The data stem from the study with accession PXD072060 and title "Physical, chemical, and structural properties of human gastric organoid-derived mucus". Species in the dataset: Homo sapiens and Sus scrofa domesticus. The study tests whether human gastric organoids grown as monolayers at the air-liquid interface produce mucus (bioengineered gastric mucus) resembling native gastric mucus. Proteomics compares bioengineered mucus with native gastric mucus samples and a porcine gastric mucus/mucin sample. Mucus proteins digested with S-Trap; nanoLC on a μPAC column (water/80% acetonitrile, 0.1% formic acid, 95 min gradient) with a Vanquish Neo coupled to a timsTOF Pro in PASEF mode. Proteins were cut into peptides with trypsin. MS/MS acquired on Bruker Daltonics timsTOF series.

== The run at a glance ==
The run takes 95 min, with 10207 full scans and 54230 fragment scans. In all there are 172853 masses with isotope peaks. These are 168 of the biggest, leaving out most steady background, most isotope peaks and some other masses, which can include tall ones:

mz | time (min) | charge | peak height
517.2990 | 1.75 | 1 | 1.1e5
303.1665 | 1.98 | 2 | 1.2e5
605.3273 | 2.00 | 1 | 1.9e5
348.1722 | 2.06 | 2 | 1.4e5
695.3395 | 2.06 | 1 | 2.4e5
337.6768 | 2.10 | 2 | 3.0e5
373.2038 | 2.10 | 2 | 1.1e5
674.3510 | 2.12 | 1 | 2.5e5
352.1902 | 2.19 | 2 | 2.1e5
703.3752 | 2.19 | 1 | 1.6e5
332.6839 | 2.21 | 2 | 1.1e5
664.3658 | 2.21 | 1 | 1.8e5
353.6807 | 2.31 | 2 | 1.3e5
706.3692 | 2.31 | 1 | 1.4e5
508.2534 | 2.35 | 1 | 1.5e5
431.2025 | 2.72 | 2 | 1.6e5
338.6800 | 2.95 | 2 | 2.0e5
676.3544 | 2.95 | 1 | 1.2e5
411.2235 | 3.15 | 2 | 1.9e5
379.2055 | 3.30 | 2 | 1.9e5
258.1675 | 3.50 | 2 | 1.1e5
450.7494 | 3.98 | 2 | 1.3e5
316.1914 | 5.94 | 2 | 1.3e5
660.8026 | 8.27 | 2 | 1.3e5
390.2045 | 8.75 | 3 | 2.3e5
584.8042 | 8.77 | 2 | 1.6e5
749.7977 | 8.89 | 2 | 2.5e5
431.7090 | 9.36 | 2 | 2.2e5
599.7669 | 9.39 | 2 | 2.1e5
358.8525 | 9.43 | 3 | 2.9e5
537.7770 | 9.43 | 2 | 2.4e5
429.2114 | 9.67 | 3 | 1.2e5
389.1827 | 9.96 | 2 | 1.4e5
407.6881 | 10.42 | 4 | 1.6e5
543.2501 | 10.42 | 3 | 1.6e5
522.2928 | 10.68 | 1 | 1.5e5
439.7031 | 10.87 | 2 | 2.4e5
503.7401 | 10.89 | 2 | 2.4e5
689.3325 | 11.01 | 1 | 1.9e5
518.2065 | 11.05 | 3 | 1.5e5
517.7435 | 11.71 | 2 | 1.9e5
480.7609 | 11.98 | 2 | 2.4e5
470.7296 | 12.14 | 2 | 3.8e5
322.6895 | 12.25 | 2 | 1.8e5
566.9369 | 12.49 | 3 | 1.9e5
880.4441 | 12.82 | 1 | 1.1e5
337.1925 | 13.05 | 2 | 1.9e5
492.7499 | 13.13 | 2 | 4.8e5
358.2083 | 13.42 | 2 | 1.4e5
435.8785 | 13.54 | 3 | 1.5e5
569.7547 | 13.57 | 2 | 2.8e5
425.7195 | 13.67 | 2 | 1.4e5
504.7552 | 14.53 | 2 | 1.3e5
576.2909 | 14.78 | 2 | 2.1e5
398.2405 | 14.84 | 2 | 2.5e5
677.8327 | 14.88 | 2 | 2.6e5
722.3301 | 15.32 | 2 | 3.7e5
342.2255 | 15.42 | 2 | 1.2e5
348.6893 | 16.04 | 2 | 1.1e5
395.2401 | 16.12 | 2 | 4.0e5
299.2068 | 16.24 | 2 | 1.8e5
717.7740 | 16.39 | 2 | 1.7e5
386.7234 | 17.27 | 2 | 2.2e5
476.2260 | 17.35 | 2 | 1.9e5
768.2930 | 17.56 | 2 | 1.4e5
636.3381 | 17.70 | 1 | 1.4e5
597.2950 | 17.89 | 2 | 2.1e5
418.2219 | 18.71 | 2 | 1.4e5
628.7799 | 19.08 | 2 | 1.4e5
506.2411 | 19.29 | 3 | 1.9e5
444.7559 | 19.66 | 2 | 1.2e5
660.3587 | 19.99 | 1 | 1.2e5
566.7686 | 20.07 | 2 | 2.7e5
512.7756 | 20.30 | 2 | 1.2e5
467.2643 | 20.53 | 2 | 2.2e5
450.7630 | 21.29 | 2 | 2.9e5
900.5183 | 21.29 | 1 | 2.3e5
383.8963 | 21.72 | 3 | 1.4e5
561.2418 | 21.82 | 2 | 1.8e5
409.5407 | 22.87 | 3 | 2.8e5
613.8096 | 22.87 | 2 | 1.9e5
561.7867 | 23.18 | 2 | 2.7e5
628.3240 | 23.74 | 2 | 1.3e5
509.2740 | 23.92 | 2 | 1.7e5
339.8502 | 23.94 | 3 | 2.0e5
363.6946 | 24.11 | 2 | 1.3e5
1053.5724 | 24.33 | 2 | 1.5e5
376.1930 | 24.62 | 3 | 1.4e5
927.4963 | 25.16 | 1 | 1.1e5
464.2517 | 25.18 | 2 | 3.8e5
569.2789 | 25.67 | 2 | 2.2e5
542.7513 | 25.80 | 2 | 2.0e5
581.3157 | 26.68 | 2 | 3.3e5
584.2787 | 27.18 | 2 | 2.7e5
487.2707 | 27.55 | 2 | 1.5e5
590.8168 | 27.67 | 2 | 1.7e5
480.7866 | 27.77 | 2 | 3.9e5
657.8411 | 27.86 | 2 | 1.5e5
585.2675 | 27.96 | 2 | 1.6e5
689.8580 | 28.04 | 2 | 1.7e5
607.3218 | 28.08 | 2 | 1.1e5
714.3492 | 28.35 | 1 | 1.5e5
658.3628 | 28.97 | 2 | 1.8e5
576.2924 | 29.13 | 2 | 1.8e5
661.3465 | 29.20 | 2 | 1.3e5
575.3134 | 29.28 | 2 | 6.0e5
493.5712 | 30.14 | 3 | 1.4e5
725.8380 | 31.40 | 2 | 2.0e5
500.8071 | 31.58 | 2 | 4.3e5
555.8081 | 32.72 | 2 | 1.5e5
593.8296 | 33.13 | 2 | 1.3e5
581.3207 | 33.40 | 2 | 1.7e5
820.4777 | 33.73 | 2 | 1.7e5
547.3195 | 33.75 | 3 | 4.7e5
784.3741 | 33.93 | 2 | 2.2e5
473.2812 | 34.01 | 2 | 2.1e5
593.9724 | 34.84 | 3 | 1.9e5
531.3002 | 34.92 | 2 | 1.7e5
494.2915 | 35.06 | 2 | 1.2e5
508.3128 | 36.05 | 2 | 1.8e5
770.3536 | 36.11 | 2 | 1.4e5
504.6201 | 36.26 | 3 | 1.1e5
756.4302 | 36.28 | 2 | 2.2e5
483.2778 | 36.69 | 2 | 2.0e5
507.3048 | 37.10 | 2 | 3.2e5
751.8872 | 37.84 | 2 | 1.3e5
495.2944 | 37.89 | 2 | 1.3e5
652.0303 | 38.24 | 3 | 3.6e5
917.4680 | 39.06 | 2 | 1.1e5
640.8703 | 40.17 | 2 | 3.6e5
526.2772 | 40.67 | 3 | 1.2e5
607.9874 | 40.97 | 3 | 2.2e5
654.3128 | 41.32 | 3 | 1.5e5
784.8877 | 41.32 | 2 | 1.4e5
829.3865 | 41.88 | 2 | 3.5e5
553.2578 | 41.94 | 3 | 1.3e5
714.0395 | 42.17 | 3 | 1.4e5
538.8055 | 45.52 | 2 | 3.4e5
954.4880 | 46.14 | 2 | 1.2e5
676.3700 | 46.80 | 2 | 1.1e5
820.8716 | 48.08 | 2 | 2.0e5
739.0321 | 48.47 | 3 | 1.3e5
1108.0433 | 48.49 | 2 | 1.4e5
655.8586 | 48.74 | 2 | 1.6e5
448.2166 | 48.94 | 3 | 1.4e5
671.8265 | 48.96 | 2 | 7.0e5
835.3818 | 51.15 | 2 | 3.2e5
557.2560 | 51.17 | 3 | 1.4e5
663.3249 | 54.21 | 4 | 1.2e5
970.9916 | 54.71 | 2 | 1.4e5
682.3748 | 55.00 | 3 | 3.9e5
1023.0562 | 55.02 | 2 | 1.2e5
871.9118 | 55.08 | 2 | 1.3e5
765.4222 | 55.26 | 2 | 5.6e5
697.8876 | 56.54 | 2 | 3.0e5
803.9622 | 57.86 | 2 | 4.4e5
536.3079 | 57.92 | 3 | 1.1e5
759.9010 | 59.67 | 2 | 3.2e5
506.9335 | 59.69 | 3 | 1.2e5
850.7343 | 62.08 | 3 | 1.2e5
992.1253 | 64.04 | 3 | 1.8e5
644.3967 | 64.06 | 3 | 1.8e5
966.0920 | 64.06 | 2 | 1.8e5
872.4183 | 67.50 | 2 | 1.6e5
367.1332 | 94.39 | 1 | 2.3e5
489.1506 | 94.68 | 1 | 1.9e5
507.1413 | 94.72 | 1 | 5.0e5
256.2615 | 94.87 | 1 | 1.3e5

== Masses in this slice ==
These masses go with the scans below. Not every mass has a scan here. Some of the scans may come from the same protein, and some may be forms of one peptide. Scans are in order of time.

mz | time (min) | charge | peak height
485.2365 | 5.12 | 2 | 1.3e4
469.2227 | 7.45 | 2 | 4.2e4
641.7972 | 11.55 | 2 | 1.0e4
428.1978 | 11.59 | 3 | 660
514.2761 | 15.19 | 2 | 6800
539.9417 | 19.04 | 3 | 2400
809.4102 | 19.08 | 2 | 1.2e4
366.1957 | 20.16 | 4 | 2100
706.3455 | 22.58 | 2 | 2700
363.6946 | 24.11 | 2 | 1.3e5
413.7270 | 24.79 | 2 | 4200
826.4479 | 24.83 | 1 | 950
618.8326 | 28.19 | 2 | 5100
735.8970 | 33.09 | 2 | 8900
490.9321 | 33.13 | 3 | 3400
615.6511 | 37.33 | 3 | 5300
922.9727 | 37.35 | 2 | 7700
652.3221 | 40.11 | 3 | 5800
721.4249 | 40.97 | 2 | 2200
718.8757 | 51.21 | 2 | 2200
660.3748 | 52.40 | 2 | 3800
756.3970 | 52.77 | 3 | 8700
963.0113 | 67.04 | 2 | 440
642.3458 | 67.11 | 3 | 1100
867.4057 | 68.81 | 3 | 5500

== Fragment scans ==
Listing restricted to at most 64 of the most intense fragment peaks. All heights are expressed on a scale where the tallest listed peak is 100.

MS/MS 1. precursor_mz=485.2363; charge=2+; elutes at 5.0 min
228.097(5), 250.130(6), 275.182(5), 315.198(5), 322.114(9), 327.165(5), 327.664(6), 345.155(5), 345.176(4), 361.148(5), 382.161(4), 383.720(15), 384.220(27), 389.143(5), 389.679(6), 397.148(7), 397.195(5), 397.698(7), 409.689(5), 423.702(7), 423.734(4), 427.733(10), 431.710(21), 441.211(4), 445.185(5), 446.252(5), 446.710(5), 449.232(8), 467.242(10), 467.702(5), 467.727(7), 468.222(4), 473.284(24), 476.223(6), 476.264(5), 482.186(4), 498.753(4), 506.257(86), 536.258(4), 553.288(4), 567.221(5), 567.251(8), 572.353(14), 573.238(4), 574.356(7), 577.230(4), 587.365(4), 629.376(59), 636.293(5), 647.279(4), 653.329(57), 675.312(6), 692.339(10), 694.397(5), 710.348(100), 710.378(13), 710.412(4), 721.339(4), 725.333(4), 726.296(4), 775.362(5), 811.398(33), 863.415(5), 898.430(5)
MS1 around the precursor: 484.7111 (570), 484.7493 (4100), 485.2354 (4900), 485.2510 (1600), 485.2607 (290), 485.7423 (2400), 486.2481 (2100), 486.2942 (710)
Sequence: ASTGFGSNTK (99%)
From: Isoform A2 of Claudin-18 (CLDN18, P56856-2) (or a close relative)
Annotated peaks: 327.165 -> y6++, 345.176 -> y3-NH3, 397.195 -> y8-H2O++, 441.211 -> y9-NH3++, 449.232 -> y4, 476.223 -> parent-H2O++, 506.257 -> y5, 636.293 -> y6-NH3, 653.329 -> y6, 692.339 -> y7-H2O, 710.348 -> y7, 811.398 -> y8, 898.430 -> y9
Likely interfering peptide: DSHGVAQVR (2+, m/z 484.75): 397.148 -> b4, 473.284 -> y4, 567.251 -> b6, 572.353 -> y5, 629.376 -> y6

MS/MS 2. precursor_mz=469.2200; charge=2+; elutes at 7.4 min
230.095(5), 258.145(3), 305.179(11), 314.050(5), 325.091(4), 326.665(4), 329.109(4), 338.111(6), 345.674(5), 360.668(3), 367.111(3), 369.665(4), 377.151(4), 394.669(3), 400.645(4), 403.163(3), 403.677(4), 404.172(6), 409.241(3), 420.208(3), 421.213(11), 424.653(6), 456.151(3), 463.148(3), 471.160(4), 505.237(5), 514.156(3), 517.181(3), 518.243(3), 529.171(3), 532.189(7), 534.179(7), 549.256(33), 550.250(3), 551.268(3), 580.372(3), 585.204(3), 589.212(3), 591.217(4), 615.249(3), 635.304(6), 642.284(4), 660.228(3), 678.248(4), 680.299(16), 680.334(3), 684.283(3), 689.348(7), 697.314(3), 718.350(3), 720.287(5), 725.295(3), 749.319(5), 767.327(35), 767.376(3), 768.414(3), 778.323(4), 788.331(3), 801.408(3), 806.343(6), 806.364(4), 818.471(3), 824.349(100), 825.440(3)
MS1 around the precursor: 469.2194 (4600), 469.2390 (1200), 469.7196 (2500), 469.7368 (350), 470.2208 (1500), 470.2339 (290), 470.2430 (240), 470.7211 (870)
Sequence: IGSMEDSAK (99%)
From: Isoform A2 of Claudin-18 (CLDN18, P56856-2) (or a close relative)
Annotated peaks: 258.145 -> b3, 305.179 -> y3, 403.677 -> y8-H2O++, 420.208 -> y4, 463.148 -> internal-SMED, 549.256 -> y5, 615.249 -> b6-H2O, 680.299 -> y6, 720.287 -> b7, 749.319 -> y7-H2O, 767.327 -> y7, 806.343 -> y8-H2O, 824.349 -> y8

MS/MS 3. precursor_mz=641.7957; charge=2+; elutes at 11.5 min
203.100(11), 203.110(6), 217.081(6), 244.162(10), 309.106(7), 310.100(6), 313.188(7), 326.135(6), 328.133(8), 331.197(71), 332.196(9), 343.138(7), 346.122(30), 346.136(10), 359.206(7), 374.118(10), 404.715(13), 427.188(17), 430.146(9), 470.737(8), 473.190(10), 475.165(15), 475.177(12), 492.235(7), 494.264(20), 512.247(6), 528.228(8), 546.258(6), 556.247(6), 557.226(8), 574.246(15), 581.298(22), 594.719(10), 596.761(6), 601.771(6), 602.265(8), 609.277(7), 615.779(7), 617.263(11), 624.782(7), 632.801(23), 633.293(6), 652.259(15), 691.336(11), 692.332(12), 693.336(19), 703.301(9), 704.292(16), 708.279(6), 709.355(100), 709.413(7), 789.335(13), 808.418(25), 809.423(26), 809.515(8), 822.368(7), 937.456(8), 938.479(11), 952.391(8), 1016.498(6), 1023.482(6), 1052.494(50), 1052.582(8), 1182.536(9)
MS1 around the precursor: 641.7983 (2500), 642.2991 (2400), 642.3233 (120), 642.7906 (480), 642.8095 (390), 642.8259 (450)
Sequence: TEDEVQSYPSK (99%)
From: Isoform A2 of Claudin-18 (CLDN18, P56856-2) (or a close relative)
Annotated peaks: 203.100 -> a2, 313.188 -> y3-H2O, 331.197 -> y3, 346.122 -> b3, 374.118 -> internal-EDE, 404.715 -> y7++, 473.190 -> internal-EDEV, 475.165 -> b4, 494.264 -> y4, 574.246 -> b5, 581.298 -> y5, 633.293 -> parent-NH3++, 691.336 -> y6-H2O, 692.332 -> y6-NH3, 709.355 -> y6, 789.335 -> b7, 808.418 -> y7, 809.423 -> y7 isotope, 937.456 -> y8, 952.391 -> b8, 1052.494 -> y9

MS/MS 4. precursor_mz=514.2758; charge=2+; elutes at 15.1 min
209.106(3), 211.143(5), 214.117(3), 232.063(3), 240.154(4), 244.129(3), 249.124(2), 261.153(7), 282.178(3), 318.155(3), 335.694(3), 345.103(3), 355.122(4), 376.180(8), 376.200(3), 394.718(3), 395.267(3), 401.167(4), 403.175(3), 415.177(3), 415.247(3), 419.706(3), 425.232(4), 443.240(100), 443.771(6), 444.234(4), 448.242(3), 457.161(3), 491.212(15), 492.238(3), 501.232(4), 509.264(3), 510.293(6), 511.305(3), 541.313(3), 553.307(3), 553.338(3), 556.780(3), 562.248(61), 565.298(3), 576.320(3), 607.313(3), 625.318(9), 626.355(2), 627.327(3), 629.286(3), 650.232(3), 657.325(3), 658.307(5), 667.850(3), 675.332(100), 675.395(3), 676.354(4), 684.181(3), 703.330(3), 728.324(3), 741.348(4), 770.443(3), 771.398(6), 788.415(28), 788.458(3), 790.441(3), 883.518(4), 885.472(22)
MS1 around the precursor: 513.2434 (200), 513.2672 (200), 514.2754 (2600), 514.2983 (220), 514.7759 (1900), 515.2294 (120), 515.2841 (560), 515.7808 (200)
Sequence: AAPLLADDNK (99%)
From: Arylacetamide deacetylase (AADAC, P22760)
Annotated peaks: 211.143 -> internal-PL, 244.129 -> y2-NH3, 261.153 -> y2, 345.103 -> internal-DDN, 376.180 -> y3, 394.718 -> y7++, 395.267 -> internal-APLL, 443.240 -> y8++, 491.212 -> y4, 510.293 -> internal-PLLAD, 562.248 -> y5, 625.318 -> internal-PLLADD, 657.325 -> y6-H2O, 658.307 -> y6-NH3, 675.332 -> y6, 771.398 -> y7-NH3, 788.415 -> y7, 885.472 -> y8

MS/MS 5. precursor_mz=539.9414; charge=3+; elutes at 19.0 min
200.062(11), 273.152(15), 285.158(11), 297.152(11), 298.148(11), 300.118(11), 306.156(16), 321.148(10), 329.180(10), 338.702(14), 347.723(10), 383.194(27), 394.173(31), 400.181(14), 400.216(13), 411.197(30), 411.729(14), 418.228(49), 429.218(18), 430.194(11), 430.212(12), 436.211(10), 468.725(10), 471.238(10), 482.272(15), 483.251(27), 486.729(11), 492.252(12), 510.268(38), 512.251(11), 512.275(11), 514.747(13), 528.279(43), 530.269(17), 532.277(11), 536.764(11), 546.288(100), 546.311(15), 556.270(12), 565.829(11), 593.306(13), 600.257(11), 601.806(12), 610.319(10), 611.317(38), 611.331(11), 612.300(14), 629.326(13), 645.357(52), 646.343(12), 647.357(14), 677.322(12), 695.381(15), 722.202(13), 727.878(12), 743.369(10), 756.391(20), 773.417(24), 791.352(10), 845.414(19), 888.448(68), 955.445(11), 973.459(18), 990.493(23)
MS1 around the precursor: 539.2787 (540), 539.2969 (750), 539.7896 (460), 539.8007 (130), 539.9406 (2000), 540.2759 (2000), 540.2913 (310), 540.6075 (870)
Sequence: QVGSGVTTDQVQAEAK (99%)
From: Immunoglobulin heavy constant mu (IGHM, P01871) (or a close relative)
Annotated peaks: 285.158 -> b3, 329.180 -> y3-H2O, 400.181 -> internal-QAEA, 400.216 -> y4-H2O, 411.197 -> b5-H2O, 418.228 -> y4, 436.211 -> y8-NH3++, 486.729 -> y9-NH3++, 510.268 -> b6-H2O, 528.279 -> b6, 536.764 -> y10-H2O++, 546.288 -> y5, 611.317 -> b7-H2O, 612.300 -> b7-NH3, 629.326 -> b7, 645.357 -> y6, 756.391 -> y7-NH3, 773.417 -> y7, 888.448 -> y8, 955.445 -> b10-H2O, 973.459 -> b10

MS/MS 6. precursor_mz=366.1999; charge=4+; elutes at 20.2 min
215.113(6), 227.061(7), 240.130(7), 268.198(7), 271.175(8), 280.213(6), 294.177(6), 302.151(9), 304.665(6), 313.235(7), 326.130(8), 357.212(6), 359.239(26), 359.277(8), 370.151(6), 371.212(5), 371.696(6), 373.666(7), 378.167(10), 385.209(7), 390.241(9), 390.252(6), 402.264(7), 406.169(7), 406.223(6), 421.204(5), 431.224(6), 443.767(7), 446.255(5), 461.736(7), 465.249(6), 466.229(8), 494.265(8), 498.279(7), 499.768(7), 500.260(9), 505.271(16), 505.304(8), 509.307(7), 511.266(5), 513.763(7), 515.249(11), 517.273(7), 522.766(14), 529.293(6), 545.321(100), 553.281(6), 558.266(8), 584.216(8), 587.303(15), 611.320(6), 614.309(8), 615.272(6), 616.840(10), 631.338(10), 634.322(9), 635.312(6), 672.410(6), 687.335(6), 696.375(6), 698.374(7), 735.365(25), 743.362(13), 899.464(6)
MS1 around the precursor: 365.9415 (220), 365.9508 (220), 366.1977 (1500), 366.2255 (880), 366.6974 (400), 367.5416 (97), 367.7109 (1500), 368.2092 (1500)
Sequence: IKDIAWTEDSKR (90%)
From: WD repeat-containing protein 1 (WDR1, O75083)
Annotated peaks: 271.175 -> b5++, 357.212 -> b3, 390.241 -> y3, 406.223 -> b7-NH3++, 505.271 -> y4, 553.281 -> y9++, 634.322 -> y5, 735.365 -> y6

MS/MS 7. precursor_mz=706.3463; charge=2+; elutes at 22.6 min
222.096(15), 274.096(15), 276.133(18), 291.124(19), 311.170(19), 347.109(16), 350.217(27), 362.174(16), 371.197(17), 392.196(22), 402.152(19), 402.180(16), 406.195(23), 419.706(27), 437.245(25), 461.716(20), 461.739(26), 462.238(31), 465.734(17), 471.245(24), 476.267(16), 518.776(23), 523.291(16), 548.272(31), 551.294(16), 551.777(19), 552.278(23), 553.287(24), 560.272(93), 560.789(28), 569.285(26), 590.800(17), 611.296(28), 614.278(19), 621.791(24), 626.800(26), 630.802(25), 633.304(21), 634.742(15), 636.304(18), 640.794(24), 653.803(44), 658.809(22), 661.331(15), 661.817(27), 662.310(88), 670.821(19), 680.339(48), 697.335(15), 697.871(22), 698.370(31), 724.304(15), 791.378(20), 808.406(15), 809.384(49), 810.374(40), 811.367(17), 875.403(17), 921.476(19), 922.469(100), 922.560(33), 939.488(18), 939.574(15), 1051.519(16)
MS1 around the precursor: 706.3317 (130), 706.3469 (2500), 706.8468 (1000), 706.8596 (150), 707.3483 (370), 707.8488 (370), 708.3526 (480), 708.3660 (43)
Sequence: IHVSDQELQSANA (99%)
From: Ubiquitin-like modifier-activating enzyme 1 (UBA1, P22314)
Annotated peaks: 350.217 -> b3, 371.197 -> internal-QEL, 437.245 -> b4, 461.739 -> b8++, 462.238 -> b8++ isotope, 552.278 -> b5, 560.272 -> b10-H2O++, 569.285 -> b10++, 640.794 -> y12-H2O++, 661.817 -> b12++, 680.339 -> b6, 697.335 -> parent-H2O++, 791.378 -> b7-H2O, 809.384 -> b7, 922.469 -> b8

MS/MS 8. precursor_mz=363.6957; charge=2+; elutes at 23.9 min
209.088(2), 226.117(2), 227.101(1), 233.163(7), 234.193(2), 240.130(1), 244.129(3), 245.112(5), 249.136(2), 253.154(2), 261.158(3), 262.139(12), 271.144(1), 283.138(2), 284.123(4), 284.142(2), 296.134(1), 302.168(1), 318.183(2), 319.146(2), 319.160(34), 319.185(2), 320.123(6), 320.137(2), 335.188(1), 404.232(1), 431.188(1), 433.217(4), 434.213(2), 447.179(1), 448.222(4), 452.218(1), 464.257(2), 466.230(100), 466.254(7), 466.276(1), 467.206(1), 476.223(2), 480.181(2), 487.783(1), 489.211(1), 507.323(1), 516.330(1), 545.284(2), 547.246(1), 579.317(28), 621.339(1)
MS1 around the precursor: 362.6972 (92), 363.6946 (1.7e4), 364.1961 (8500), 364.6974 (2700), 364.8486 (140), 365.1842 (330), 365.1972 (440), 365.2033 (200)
Sequence: [Gln->pyro-Glu]-QLPSGNK (25%)
From: Glutamate receptor ionotropic, kainate 1 (GRIK1, P39086), if the peptide is right
Annotated peaks: 244.129 -> y2-NH3, 261.158 -> y2, 318.183 -> y3, 448.222 -> b5-H2O, 466.230 -> b5

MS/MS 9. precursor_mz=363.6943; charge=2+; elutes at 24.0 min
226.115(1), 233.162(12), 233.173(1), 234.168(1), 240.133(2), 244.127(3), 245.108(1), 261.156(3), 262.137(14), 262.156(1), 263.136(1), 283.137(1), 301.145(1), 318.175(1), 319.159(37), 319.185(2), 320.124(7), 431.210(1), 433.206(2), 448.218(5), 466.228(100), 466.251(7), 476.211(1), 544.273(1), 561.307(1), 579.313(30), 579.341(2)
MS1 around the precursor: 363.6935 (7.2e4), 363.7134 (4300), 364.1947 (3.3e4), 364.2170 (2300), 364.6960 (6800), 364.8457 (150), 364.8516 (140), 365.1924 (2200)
Sequence: [Gln->pyro-Glu]-QLPSGNK (55%)
From: Glutamate receptor ionotropic, kainate 1 (GRIK1, P39086), if the peptide is right
Annotated peaks: 244.127 -> y2-NH3, 261.156 -> y2, 301.145 -> y3-NH3, 318.175 -> y3, 448.218 -> b5-H2O, 466.228 -> b5

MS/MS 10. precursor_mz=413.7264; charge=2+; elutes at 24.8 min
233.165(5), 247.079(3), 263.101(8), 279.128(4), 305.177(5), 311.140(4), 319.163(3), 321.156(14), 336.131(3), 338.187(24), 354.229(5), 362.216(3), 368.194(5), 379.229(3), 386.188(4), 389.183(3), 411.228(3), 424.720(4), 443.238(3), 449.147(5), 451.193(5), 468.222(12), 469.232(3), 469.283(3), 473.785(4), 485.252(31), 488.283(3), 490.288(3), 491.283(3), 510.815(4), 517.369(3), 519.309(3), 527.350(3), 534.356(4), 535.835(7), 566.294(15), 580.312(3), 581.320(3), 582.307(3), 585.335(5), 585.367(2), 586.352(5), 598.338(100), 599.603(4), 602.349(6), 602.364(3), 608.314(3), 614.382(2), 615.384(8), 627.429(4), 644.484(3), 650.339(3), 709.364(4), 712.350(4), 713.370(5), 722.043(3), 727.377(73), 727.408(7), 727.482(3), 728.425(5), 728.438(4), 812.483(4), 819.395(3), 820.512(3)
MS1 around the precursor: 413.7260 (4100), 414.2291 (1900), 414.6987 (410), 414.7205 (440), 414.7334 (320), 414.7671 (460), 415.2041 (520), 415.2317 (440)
Sequence: LDLSHNK (85%)
From: Dynein axonemal assembly factor 1 (DNAAF1, Q8NEP3) (or a close relative)
Annotated peaks: 411.228 -> b4-H2O, 468.222 -> y4-NH3, 485.252 -> y4, 566.294 -> b5, 580.312 -> y5-H2O, 598.338 -> y5, 713.370 -> y6

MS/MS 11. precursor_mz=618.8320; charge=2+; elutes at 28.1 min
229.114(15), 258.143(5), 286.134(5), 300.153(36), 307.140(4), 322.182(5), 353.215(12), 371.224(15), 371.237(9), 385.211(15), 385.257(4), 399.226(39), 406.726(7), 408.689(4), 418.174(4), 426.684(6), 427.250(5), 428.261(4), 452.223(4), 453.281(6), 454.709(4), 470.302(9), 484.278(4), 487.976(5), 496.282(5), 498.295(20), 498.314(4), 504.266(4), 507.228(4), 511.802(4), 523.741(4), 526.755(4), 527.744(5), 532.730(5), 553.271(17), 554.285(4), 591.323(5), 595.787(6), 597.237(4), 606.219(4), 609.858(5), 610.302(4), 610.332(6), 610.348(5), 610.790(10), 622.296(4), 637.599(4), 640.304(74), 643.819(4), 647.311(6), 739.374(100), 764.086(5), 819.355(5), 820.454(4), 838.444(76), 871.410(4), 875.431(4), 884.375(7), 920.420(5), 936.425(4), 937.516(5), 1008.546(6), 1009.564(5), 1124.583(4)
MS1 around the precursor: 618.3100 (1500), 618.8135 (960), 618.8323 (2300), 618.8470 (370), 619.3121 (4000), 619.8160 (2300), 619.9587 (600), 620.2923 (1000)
Sequence: LDAVVVSTNYR (99%)
From: Arylacetamide deacetylase (AADAC, P22760)
Annotated peaks: 300.153 -> b3, 385.211 -> internal-DAVV, 399.226 -> b4, 452.223 -> y3, 498.295 -> b5, 553.271 -> y4, 622.296 -> y5-H2O, 640.304 -> y5, 739.374 -> y6, 838.444 -> y7, 937.516 -> y8, 1008.546 -> y9

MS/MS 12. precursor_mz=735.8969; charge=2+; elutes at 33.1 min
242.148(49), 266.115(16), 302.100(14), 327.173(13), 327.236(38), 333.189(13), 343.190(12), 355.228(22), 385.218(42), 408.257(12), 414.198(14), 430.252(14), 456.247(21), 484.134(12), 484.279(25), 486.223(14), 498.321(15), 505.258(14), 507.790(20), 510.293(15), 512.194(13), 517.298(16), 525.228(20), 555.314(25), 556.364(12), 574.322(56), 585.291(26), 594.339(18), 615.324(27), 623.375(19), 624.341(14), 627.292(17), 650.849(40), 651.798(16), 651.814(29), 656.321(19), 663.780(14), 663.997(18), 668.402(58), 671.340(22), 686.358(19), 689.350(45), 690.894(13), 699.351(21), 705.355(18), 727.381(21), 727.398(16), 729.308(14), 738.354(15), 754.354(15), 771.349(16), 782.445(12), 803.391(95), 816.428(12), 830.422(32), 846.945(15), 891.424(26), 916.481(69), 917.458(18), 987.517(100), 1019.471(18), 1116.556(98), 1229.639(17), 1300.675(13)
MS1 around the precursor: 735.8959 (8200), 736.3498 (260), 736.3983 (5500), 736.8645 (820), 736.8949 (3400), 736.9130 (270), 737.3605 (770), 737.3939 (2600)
Sequence: VAAIEALNDGELQK (99%)
From: Hsc70-interacting protein (ST13, P50502) (or a close relative)
Annotated peaks: 242.148 -> b3, 302.100 -> internal-DGE, 355.228 -> b4, 414.198 -> internal-ALND, 484.279 -> b5, 517.298 -> y4, 555.314 -> b6, 574.322 -> y5, 615.324 -> y11++, 650.849 -> y12++, 668.402 -> b7, 671.340 -> y6-H2O, 686.358 -> y13++, 689.350 -> y6, 727.381 -> parent-NH3++, 782.445 -> b8, 803.391 -> y7, 916.481 -> y8, 987.517 -> y9, 1116.556 -> y10, 1229.639 -> y11, 1300.675 -> y12

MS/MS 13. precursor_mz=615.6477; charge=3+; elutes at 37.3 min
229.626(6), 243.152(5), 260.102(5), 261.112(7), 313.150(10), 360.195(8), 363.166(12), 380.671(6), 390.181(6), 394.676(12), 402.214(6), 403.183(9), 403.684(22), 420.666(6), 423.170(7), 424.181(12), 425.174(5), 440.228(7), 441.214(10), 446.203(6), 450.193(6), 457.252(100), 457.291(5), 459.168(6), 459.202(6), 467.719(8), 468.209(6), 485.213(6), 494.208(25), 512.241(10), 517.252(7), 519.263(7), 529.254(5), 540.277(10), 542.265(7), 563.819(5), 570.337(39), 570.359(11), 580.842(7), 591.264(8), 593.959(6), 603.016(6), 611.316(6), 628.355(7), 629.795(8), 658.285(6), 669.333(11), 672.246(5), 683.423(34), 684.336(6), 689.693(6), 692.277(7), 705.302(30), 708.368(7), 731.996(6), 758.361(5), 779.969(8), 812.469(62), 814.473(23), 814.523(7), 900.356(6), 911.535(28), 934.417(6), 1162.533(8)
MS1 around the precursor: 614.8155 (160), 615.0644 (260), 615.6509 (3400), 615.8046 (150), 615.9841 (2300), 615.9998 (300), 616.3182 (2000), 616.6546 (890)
Sequence: MQYAPNTQVEILPQGR (99%)
From: Macrophage-capping protein (A0A480LDN1, Sus scrofa)
Annotated peaks: 260.102 -> b2, 313.150 -> internal-PNT, 360.195 -> y3, 363.166 -> internal-QYA, 423.170 -> b3, 440.228 -> y4-NH3, 441.214 -> internal-PNTQ, 446.203 -> internal-YAPN, 457.252 -> y4, 494.208 -> b4, 540.277 -> internal-PNTQV, 570.337 -> y5, 591.264 -> b5, 683.423 -> y6, 705.302 -> b6, 812.469 -> y7, 911.535 -> y8, 934.417 -> b8, 1162.533 -> b10

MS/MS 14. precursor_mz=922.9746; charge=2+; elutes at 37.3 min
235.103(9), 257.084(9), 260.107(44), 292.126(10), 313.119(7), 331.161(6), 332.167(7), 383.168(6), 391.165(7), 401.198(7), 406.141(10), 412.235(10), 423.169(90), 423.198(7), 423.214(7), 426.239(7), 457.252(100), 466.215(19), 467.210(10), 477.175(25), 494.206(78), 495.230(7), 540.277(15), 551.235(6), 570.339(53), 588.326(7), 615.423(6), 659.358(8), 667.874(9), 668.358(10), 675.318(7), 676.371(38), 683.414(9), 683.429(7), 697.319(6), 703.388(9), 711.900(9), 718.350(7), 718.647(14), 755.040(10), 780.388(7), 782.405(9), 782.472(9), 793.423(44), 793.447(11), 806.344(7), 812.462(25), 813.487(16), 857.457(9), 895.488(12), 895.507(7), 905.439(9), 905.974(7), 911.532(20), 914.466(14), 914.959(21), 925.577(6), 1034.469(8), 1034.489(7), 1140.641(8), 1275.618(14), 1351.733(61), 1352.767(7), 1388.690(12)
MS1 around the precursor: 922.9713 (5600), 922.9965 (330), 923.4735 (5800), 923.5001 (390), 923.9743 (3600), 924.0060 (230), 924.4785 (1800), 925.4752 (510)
Same neutral mass as scan 13, in a different charge state and at about the same time. Shared peaks include that scan's b2, b3, b4, y4, y5, y6, y7 and y8.
Sequence: MQYAPNTQVEILPQGR (99%)
From: Macrophage-capping protein (A0A480LDN1, Sus scrofa)
Annotated peaks: 260.107 -> b2, 406.141 -> b3-NH3, 423.169 -> b3, 457.252 -> y4, 466.215 -> a4, 477.175 -> b4-NH3, 494.206 -> b4, 540.277 -> internal-PNTQV, 570.339 -> y5, 676.371 -> y12++, 683.414 -> y6, 703.388 -> y13-NH3++, 711.900 -> y13++, 793.423 -> y14++, 806.344 -> b7, 812.462 -> y7, 857.457 -> y15++, 911.532 -> y8, 914.466 -> parent-NH3++, 1140.641 -> y10, 1275.618 -> b11, 1351.733 -> y12, 1388.690 -> b12

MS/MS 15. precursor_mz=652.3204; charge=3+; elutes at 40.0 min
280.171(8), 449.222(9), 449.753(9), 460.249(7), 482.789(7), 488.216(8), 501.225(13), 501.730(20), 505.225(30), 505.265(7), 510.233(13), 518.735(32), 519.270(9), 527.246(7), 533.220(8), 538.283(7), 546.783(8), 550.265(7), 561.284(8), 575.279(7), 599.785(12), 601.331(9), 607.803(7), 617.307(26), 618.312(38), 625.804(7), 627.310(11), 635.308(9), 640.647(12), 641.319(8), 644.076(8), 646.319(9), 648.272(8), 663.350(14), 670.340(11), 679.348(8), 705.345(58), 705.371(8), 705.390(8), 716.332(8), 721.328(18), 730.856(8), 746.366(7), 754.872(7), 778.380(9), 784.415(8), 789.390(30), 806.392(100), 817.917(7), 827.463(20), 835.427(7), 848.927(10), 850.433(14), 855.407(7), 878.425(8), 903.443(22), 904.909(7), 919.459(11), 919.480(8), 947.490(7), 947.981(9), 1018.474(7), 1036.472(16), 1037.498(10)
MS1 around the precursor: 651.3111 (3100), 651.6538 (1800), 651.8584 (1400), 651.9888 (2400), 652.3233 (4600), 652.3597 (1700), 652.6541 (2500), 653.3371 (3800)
Sequence: EELGHLQNDLTSLENDK (99%)
From: POF1B actin binding protein (POF1B, F1S1P8, Sus scrofa)
Annotated peaks: 460.249 -> y8++, 505.225 -> y4, 510.233 -> b9-NH3++, 518.735 -> b9++, 575.279 -> b10++, 618.312 -> y5, 625.804 -> b11++, 646.319 -> parent-H2O+++, 679.348 -> b6, 705.345 -> y6, 754.872 -> y13-H2O++, 789.390 -> b7-H2O, 806.392 -> y7, 848.927 -> y15++, 903.443 -> b8-H2O, 904.909 -> b16++, 919.480 -> y8, 1018.474 -> b9-H2O, 1036.472 -> b9

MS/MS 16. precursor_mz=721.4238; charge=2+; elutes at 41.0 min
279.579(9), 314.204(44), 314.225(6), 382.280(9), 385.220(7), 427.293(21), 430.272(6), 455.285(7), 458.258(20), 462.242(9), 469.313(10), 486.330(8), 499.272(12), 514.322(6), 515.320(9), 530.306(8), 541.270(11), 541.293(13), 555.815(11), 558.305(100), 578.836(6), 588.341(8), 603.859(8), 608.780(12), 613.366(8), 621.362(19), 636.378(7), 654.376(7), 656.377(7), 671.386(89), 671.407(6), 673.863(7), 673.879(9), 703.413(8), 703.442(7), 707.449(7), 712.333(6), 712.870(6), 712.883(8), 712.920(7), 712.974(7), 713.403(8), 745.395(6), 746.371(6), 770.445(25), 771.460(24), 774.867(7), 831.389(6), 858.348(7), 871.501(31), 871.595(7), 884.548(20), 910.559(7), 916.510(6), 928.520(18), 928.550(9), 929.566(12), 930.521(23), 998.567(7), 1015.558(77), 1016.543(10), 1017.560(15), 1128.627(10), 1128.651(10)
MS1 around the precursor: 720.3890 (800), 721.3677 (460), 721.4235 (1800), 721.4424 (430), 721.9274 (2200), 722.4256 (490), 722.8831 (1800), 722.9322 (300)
Sequence: SIILSGTVLPSAQR (50%); else SILLSGTVLPSAQR (50%)
Mass alone cannot separate the I and L versions.
From: Galectin-9 (LGALS9, O00182) (or a close relative)
Annotated peaks for the leading candidate: 314.204 -> b3, 427.293 -> b4, 486.330 -> a5, 499.272 -> y10-H2O++, 514.322 -> b5, 541.270 -> y5-NH3, 555.815 -> y11-H2O++, 558.305 -> y5, 621.362 -> y12++, 654.376 -> b7-H2O, 671.386 -> y6, 712.920 -> parent-NH3++, 770.445 -> y7, 771.460 -> b8, 871.501 -> y8, 884.548 -> b9, 928.520 -> y9, 1015.558 -> y10, 1128.627 -> y11

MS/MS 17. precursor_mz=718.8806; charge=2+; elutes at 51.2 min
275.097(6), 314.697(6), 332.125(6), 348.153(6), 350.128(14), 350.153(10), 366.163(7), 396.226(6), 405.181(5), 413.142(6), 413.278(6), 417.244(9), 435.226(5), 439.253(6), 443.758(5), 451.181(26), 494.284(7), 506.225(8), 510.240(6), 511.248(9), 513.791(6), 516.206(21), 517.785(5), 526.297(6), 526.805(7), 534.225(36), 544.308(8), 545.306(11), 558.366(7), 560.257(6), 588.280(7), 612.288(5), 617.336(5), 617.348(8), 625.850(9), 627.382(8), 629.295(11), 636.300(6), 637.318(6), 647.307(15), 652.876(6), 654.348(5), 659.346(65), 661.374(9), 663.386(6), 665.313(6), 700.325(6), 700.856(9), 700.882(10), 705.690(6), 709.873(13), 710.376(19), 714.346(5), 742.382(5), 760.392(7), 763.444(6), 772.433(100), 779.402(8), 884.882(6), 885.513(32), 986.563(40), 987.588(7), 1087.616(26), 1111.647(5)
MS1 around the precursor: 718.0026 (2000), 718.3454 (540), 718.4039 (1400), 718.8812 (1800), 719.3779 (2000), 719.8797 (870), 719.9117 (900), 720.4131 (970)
Sequence: DAYTTLLNQLER (99%)
From: Probable ATP-dependent RNA helicase DDX60 (DDX60, Q8IY21)
Annotated peaks: 332.125 -> b3-H2O, 348.153 -> internal-YTT-H2O, 366.163 -> internal-YTT, 417.244 -> y3, 451.181 -> b4, 534.225 -> b5-H2O, 544.308 -> y9++, 545.306 -> y4, 637.318 -> a6, 647.307 -> b6-H2O, 659.346 -> y5, 665.313 -> b6, 709.873 -> parent-H2O++, 710.376 -> parent-H2O++ isotope, 760.392 -> b7-H2O, 772.433 -> y6, 885.513 -> y7, 986.563 -> y8, 1087.616 -> y9

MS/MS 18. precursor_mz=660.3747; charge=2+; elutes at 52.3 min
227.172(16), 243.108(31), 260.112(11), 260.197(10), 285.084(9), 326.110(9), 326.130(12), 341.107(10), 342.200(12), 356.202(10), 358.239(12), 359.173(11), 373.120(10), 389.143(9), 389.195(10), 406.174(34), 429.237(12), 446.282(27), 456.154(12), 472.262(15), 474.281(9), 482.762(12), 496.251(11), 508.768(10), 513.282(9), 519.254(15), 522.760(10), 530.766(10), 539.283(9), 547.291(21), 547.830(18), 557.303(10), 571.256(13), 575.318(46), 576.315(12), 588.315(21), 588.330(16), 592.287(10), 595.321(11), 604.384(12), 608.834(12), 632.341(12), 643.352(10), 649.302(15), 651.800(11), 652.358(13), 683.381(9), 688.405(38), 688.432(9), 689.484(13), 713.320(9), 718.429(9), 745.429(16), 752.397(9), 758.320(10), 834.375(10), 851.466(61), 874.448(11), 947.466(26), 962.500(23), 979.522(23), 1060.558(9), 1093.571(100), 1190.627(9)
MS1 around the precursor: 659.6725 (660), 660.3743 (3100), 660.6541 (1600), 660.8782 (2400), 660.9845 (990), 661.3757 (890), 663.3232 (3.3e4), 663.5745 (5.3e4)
Sequence: LINQYIEWLK (99%)
From: Arylacetamide deacetylase (AADAC, P22760)
Annotated peaks: 227.172 -> b2, 243.108 -> internal-NQ, 260.197 -> y2, 406.174 -> internal-NQY, 446.282 -> y3, 519.254 -> internal-INQY, 547.291 -> y8++, 557.303 -> y4-H2O, 575.318 -> y4, 595.321 -> y9-NH3++, 632.341 -> b5, 688.405 -> y5, 745.429 -> b6, 851.466 -> y6, 962.500 -> y7-NH3, 979.522 -> y7, 1060.558 -> b8, 1093.571 -> y8

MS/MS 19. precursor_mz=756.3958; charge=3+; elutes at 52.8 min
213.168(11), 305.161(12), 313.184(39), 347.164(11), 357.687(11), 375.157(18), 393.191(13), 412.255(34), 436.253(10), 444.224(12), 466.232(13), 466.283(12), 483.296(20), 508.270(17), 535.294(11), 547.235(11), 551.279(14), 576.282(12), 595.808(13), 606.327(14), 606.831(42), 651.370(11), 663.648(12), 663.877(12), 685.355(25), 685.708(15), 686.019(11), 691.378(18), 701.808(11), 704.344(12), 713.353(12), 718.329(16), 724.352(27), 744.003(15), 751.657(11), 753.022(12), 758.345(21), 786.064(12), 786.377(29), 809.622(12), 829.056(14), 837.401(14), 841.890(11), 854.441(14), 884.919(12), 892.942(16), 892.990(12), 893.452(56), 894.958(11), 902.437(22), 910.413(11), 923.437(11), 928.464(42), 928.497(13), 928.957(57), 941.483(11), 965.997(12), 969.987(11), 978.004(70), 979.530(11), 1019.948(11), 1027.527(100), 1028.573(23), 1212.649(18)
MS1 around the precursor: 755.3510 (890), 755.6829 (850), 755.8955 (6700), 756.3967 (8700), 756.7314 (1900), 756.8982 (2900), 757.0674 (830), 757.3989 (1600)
Sequence: NVVVAC[Carbamidomethyl]ENGLPVHLDQSIFR (90%)
From: Angiogenin (ANG, P03950)
Annotated peaks: 305.161 -> y2-NH3, 313.184 -> b3, 412.255 -> b4, 483.296 -> b5, 508.270 -> y8++, 606.327 -> y10++, 685.355 -> y18+++, 691.378 -> y12++, 892.942 -> y15++, 928.464 -> y16++, 978.004 -> y17++, 1027.527 -> y18++

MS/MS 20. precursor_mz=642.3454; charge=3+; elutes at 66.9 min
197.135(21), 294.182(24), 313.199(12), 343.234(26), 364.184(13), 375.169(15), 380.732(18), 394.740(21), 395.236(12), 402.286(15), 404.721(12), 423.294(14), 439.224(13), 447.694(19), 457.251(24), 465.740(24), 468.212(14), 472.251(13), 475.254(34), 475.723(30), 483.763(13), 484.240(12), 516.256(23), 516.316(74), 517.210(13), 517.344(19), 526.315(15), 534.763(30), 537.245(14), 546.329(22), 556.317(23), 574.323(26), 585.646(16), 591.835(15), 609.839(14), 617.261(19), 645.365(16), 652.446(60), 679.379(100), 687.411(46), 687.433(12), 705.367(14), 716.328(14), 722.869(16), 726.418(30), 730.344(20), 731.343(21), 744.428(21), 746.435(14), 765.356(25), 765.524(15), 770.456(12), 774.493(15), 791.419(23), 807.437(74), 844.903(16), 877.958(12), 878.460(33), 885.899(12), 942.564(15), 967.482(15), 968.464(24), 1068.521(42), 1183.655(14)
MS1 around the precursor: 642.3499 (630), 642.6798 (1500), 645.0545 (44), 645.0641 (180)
Sequence: GLPLTYVITC[Carbamidomethyl]QYDLLR (99%)
From: Arylacetamide deacetylase (AADAC, P22760)
Annotated peaks: 375.169 -> internal-ITC[Carbamidomethyl], 475.254 -> internal-PLTY, 475.723 -> y7-NH3++, 484.240 -> y7++, 516.316 -> y4, 534.763 -> y8++, 574.323 -> internal-PLTYV, 585.646 -> y14+++, 645.365 -> b6, 679.379 -> y5, 687.411 -> internal-PLTYVI, 726.418 -> b7-H2O, 744.428 -> b7, 807.437 -> y6, 877.958 -> y14++, 967.482 -> y7, 1068.521 -> y8

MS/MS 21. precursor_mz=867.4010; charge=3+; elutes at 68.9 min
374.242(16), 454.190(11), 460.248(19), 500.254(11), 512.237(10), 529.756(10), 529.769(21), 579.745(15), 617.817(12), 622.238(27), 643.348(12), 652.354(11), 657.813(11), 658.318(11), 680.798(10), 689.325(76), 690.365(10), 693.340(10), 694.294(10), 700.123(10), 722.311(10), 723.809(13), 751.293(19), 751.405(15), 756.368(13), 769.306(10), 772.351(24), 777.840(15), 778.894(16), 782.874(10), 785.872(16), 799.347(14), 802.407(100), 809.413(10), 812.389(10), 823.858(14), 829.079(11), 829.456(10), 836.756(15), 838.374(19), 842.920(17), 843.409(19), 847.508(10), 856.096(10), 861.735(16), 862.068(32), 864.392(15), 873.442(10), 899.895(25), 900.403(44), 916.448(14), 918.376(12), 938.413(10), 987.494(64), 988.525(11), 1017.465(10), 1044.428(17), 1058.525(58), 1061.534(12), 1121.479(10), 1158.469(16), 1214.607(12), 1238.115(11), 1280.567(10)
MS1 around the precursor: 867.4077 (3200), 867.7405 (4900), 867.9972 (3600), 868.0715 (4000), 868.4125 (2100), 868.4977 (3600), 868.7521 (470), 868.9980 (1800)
Sequence: IYDDDFFQNLDGVANALDNVDAR (99%)
From: Ubiquitin-like modifier-activating enzyme 1 (UBA1, P22314)
Annotated peaks: 460.248 -> y4, 529.769 -> y10++, 622.238 -> b5, 689.325 -> y6, 751.293 -> b6-H2O, 769.306 -> b6, 778.894 -> y15++, 802.407 -> y7, 842.920 -> y16++, 861.735 -> parent-NH3+++, 862.068 -> parent-NH3+++ isotope, 873.442 -> y8, 916.448 -> y17++, 987.494 -> y9, 1044.428 -> b8, 1058.525 -> y10, 1158.469 -> b9, 1214.607 -> y12

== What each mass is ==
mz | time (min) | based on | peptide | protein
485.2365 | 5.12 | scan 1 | ASTGFGSNTK | CLDN18 (or a close relative)
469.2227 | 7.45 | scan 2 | IGSMEDSAK | CLDN18 (or a close relative)
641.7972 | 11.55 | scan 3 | TEDEVQSYPSK | CLDN18 (or a close relative)
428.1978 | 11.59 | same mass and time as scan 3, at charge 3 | TEDEVQSYPSK | CLDN18 (or a close relative)
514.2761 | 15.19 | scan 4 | AAPLLADDNK | AADAC
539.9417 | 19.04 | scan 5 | QVGSGVTTDQVQAEAK | IGHM (or a close relative)
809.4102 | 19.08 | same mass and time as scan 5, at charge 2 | QVGSGVTTDQVQAEAK | IGHM (or a close relative)
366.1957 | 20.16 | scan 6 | IKDIAWTEDSKR | WDR1
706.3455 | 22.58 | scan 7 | IHVSDQELQSANA | UBA1
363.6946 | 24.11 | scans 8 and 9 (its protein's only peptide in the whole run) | [Gln->pyro-Glu]-QLPSGNK (uncertain) | GRIK1, if the peptide is right (rests on one peptide)
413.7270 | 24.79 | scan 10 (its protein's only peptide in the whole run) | LDLSHNK | DNAAF1 (or a close relative) (rests on one peptide)
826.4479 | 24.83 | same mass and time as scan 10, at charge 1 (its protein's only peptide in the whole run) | LDLSHNK | DNAAF1 (or a close relative) (rests on one peptide)
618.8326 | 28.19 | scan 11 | LDAVVVSTNYR | AADAC
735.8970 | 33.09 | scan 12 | VAAIEALNDGELQK | ST13 (or a close relative)
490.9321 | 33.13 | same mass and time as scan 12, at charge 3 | VAAIEALNDGELQK | ST13 (or a close relative)
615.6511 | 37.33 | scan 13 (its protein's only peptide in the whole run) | MQYAPNTQVEILPQGR | Macrophage-capping protein (A0A480LDN1) (rests on one peptide)
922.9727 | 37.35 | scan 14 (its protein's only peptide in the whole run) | MQYAPNTQVEILPQGR | Macrophage-capping protein (A0A480LDN1) (rests on one peptide)
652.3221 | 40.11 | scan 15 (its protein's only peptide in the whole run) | EELGHLQNDLTSLENDK | POF1B (rests on one peptide)
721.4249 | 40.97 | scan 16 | SIILSGTVLPSAQR (I or L uncertain) | LGALS9 (or a close relative)
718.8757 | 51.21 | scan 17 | DAYTTLLNQLER | DDX60
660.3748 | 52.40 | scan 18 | LINQYIEWLK | AADAC
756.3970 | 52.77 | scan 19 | NVVVAC[Carbamidomethyl]ENGLPVHLDQSIFR | ANG
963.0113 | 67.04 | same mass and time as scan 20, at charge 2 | GLPLTYVITC[Carbamidomethyl]QYDLLR | AADAC
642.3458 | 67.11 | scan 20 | GLPLTYVITC[Carbamidomethyl]QYDLLR | AADAC
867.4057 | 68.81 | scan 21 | IYDDDFFQNLDGVANALDNVDAR | UBA1

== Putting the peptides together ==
- Scans 1, 2 and 3: 3 peptides of Isoform A2 of Claudin-18 (CLDN18, P56856-2). These scans cover residues 106-114, 227-236 and 247-257 of its 261 residues. Each could also come from a close relative.
- Scans 4, 11, 18 and 20: 4 peptides of Arylacetamide deacetylase (AADAC, P22760). These scans cover residues 136-146, 319-328, 331-346 and 387-396 of its 399 residues.
- Scans 7 and 21: 2 peptides of Ubiquitin-like modifier-activating enzyme 1 (UBA1, P22314). These scans cover residues 559-581 and 807-819 of its 1058 residues.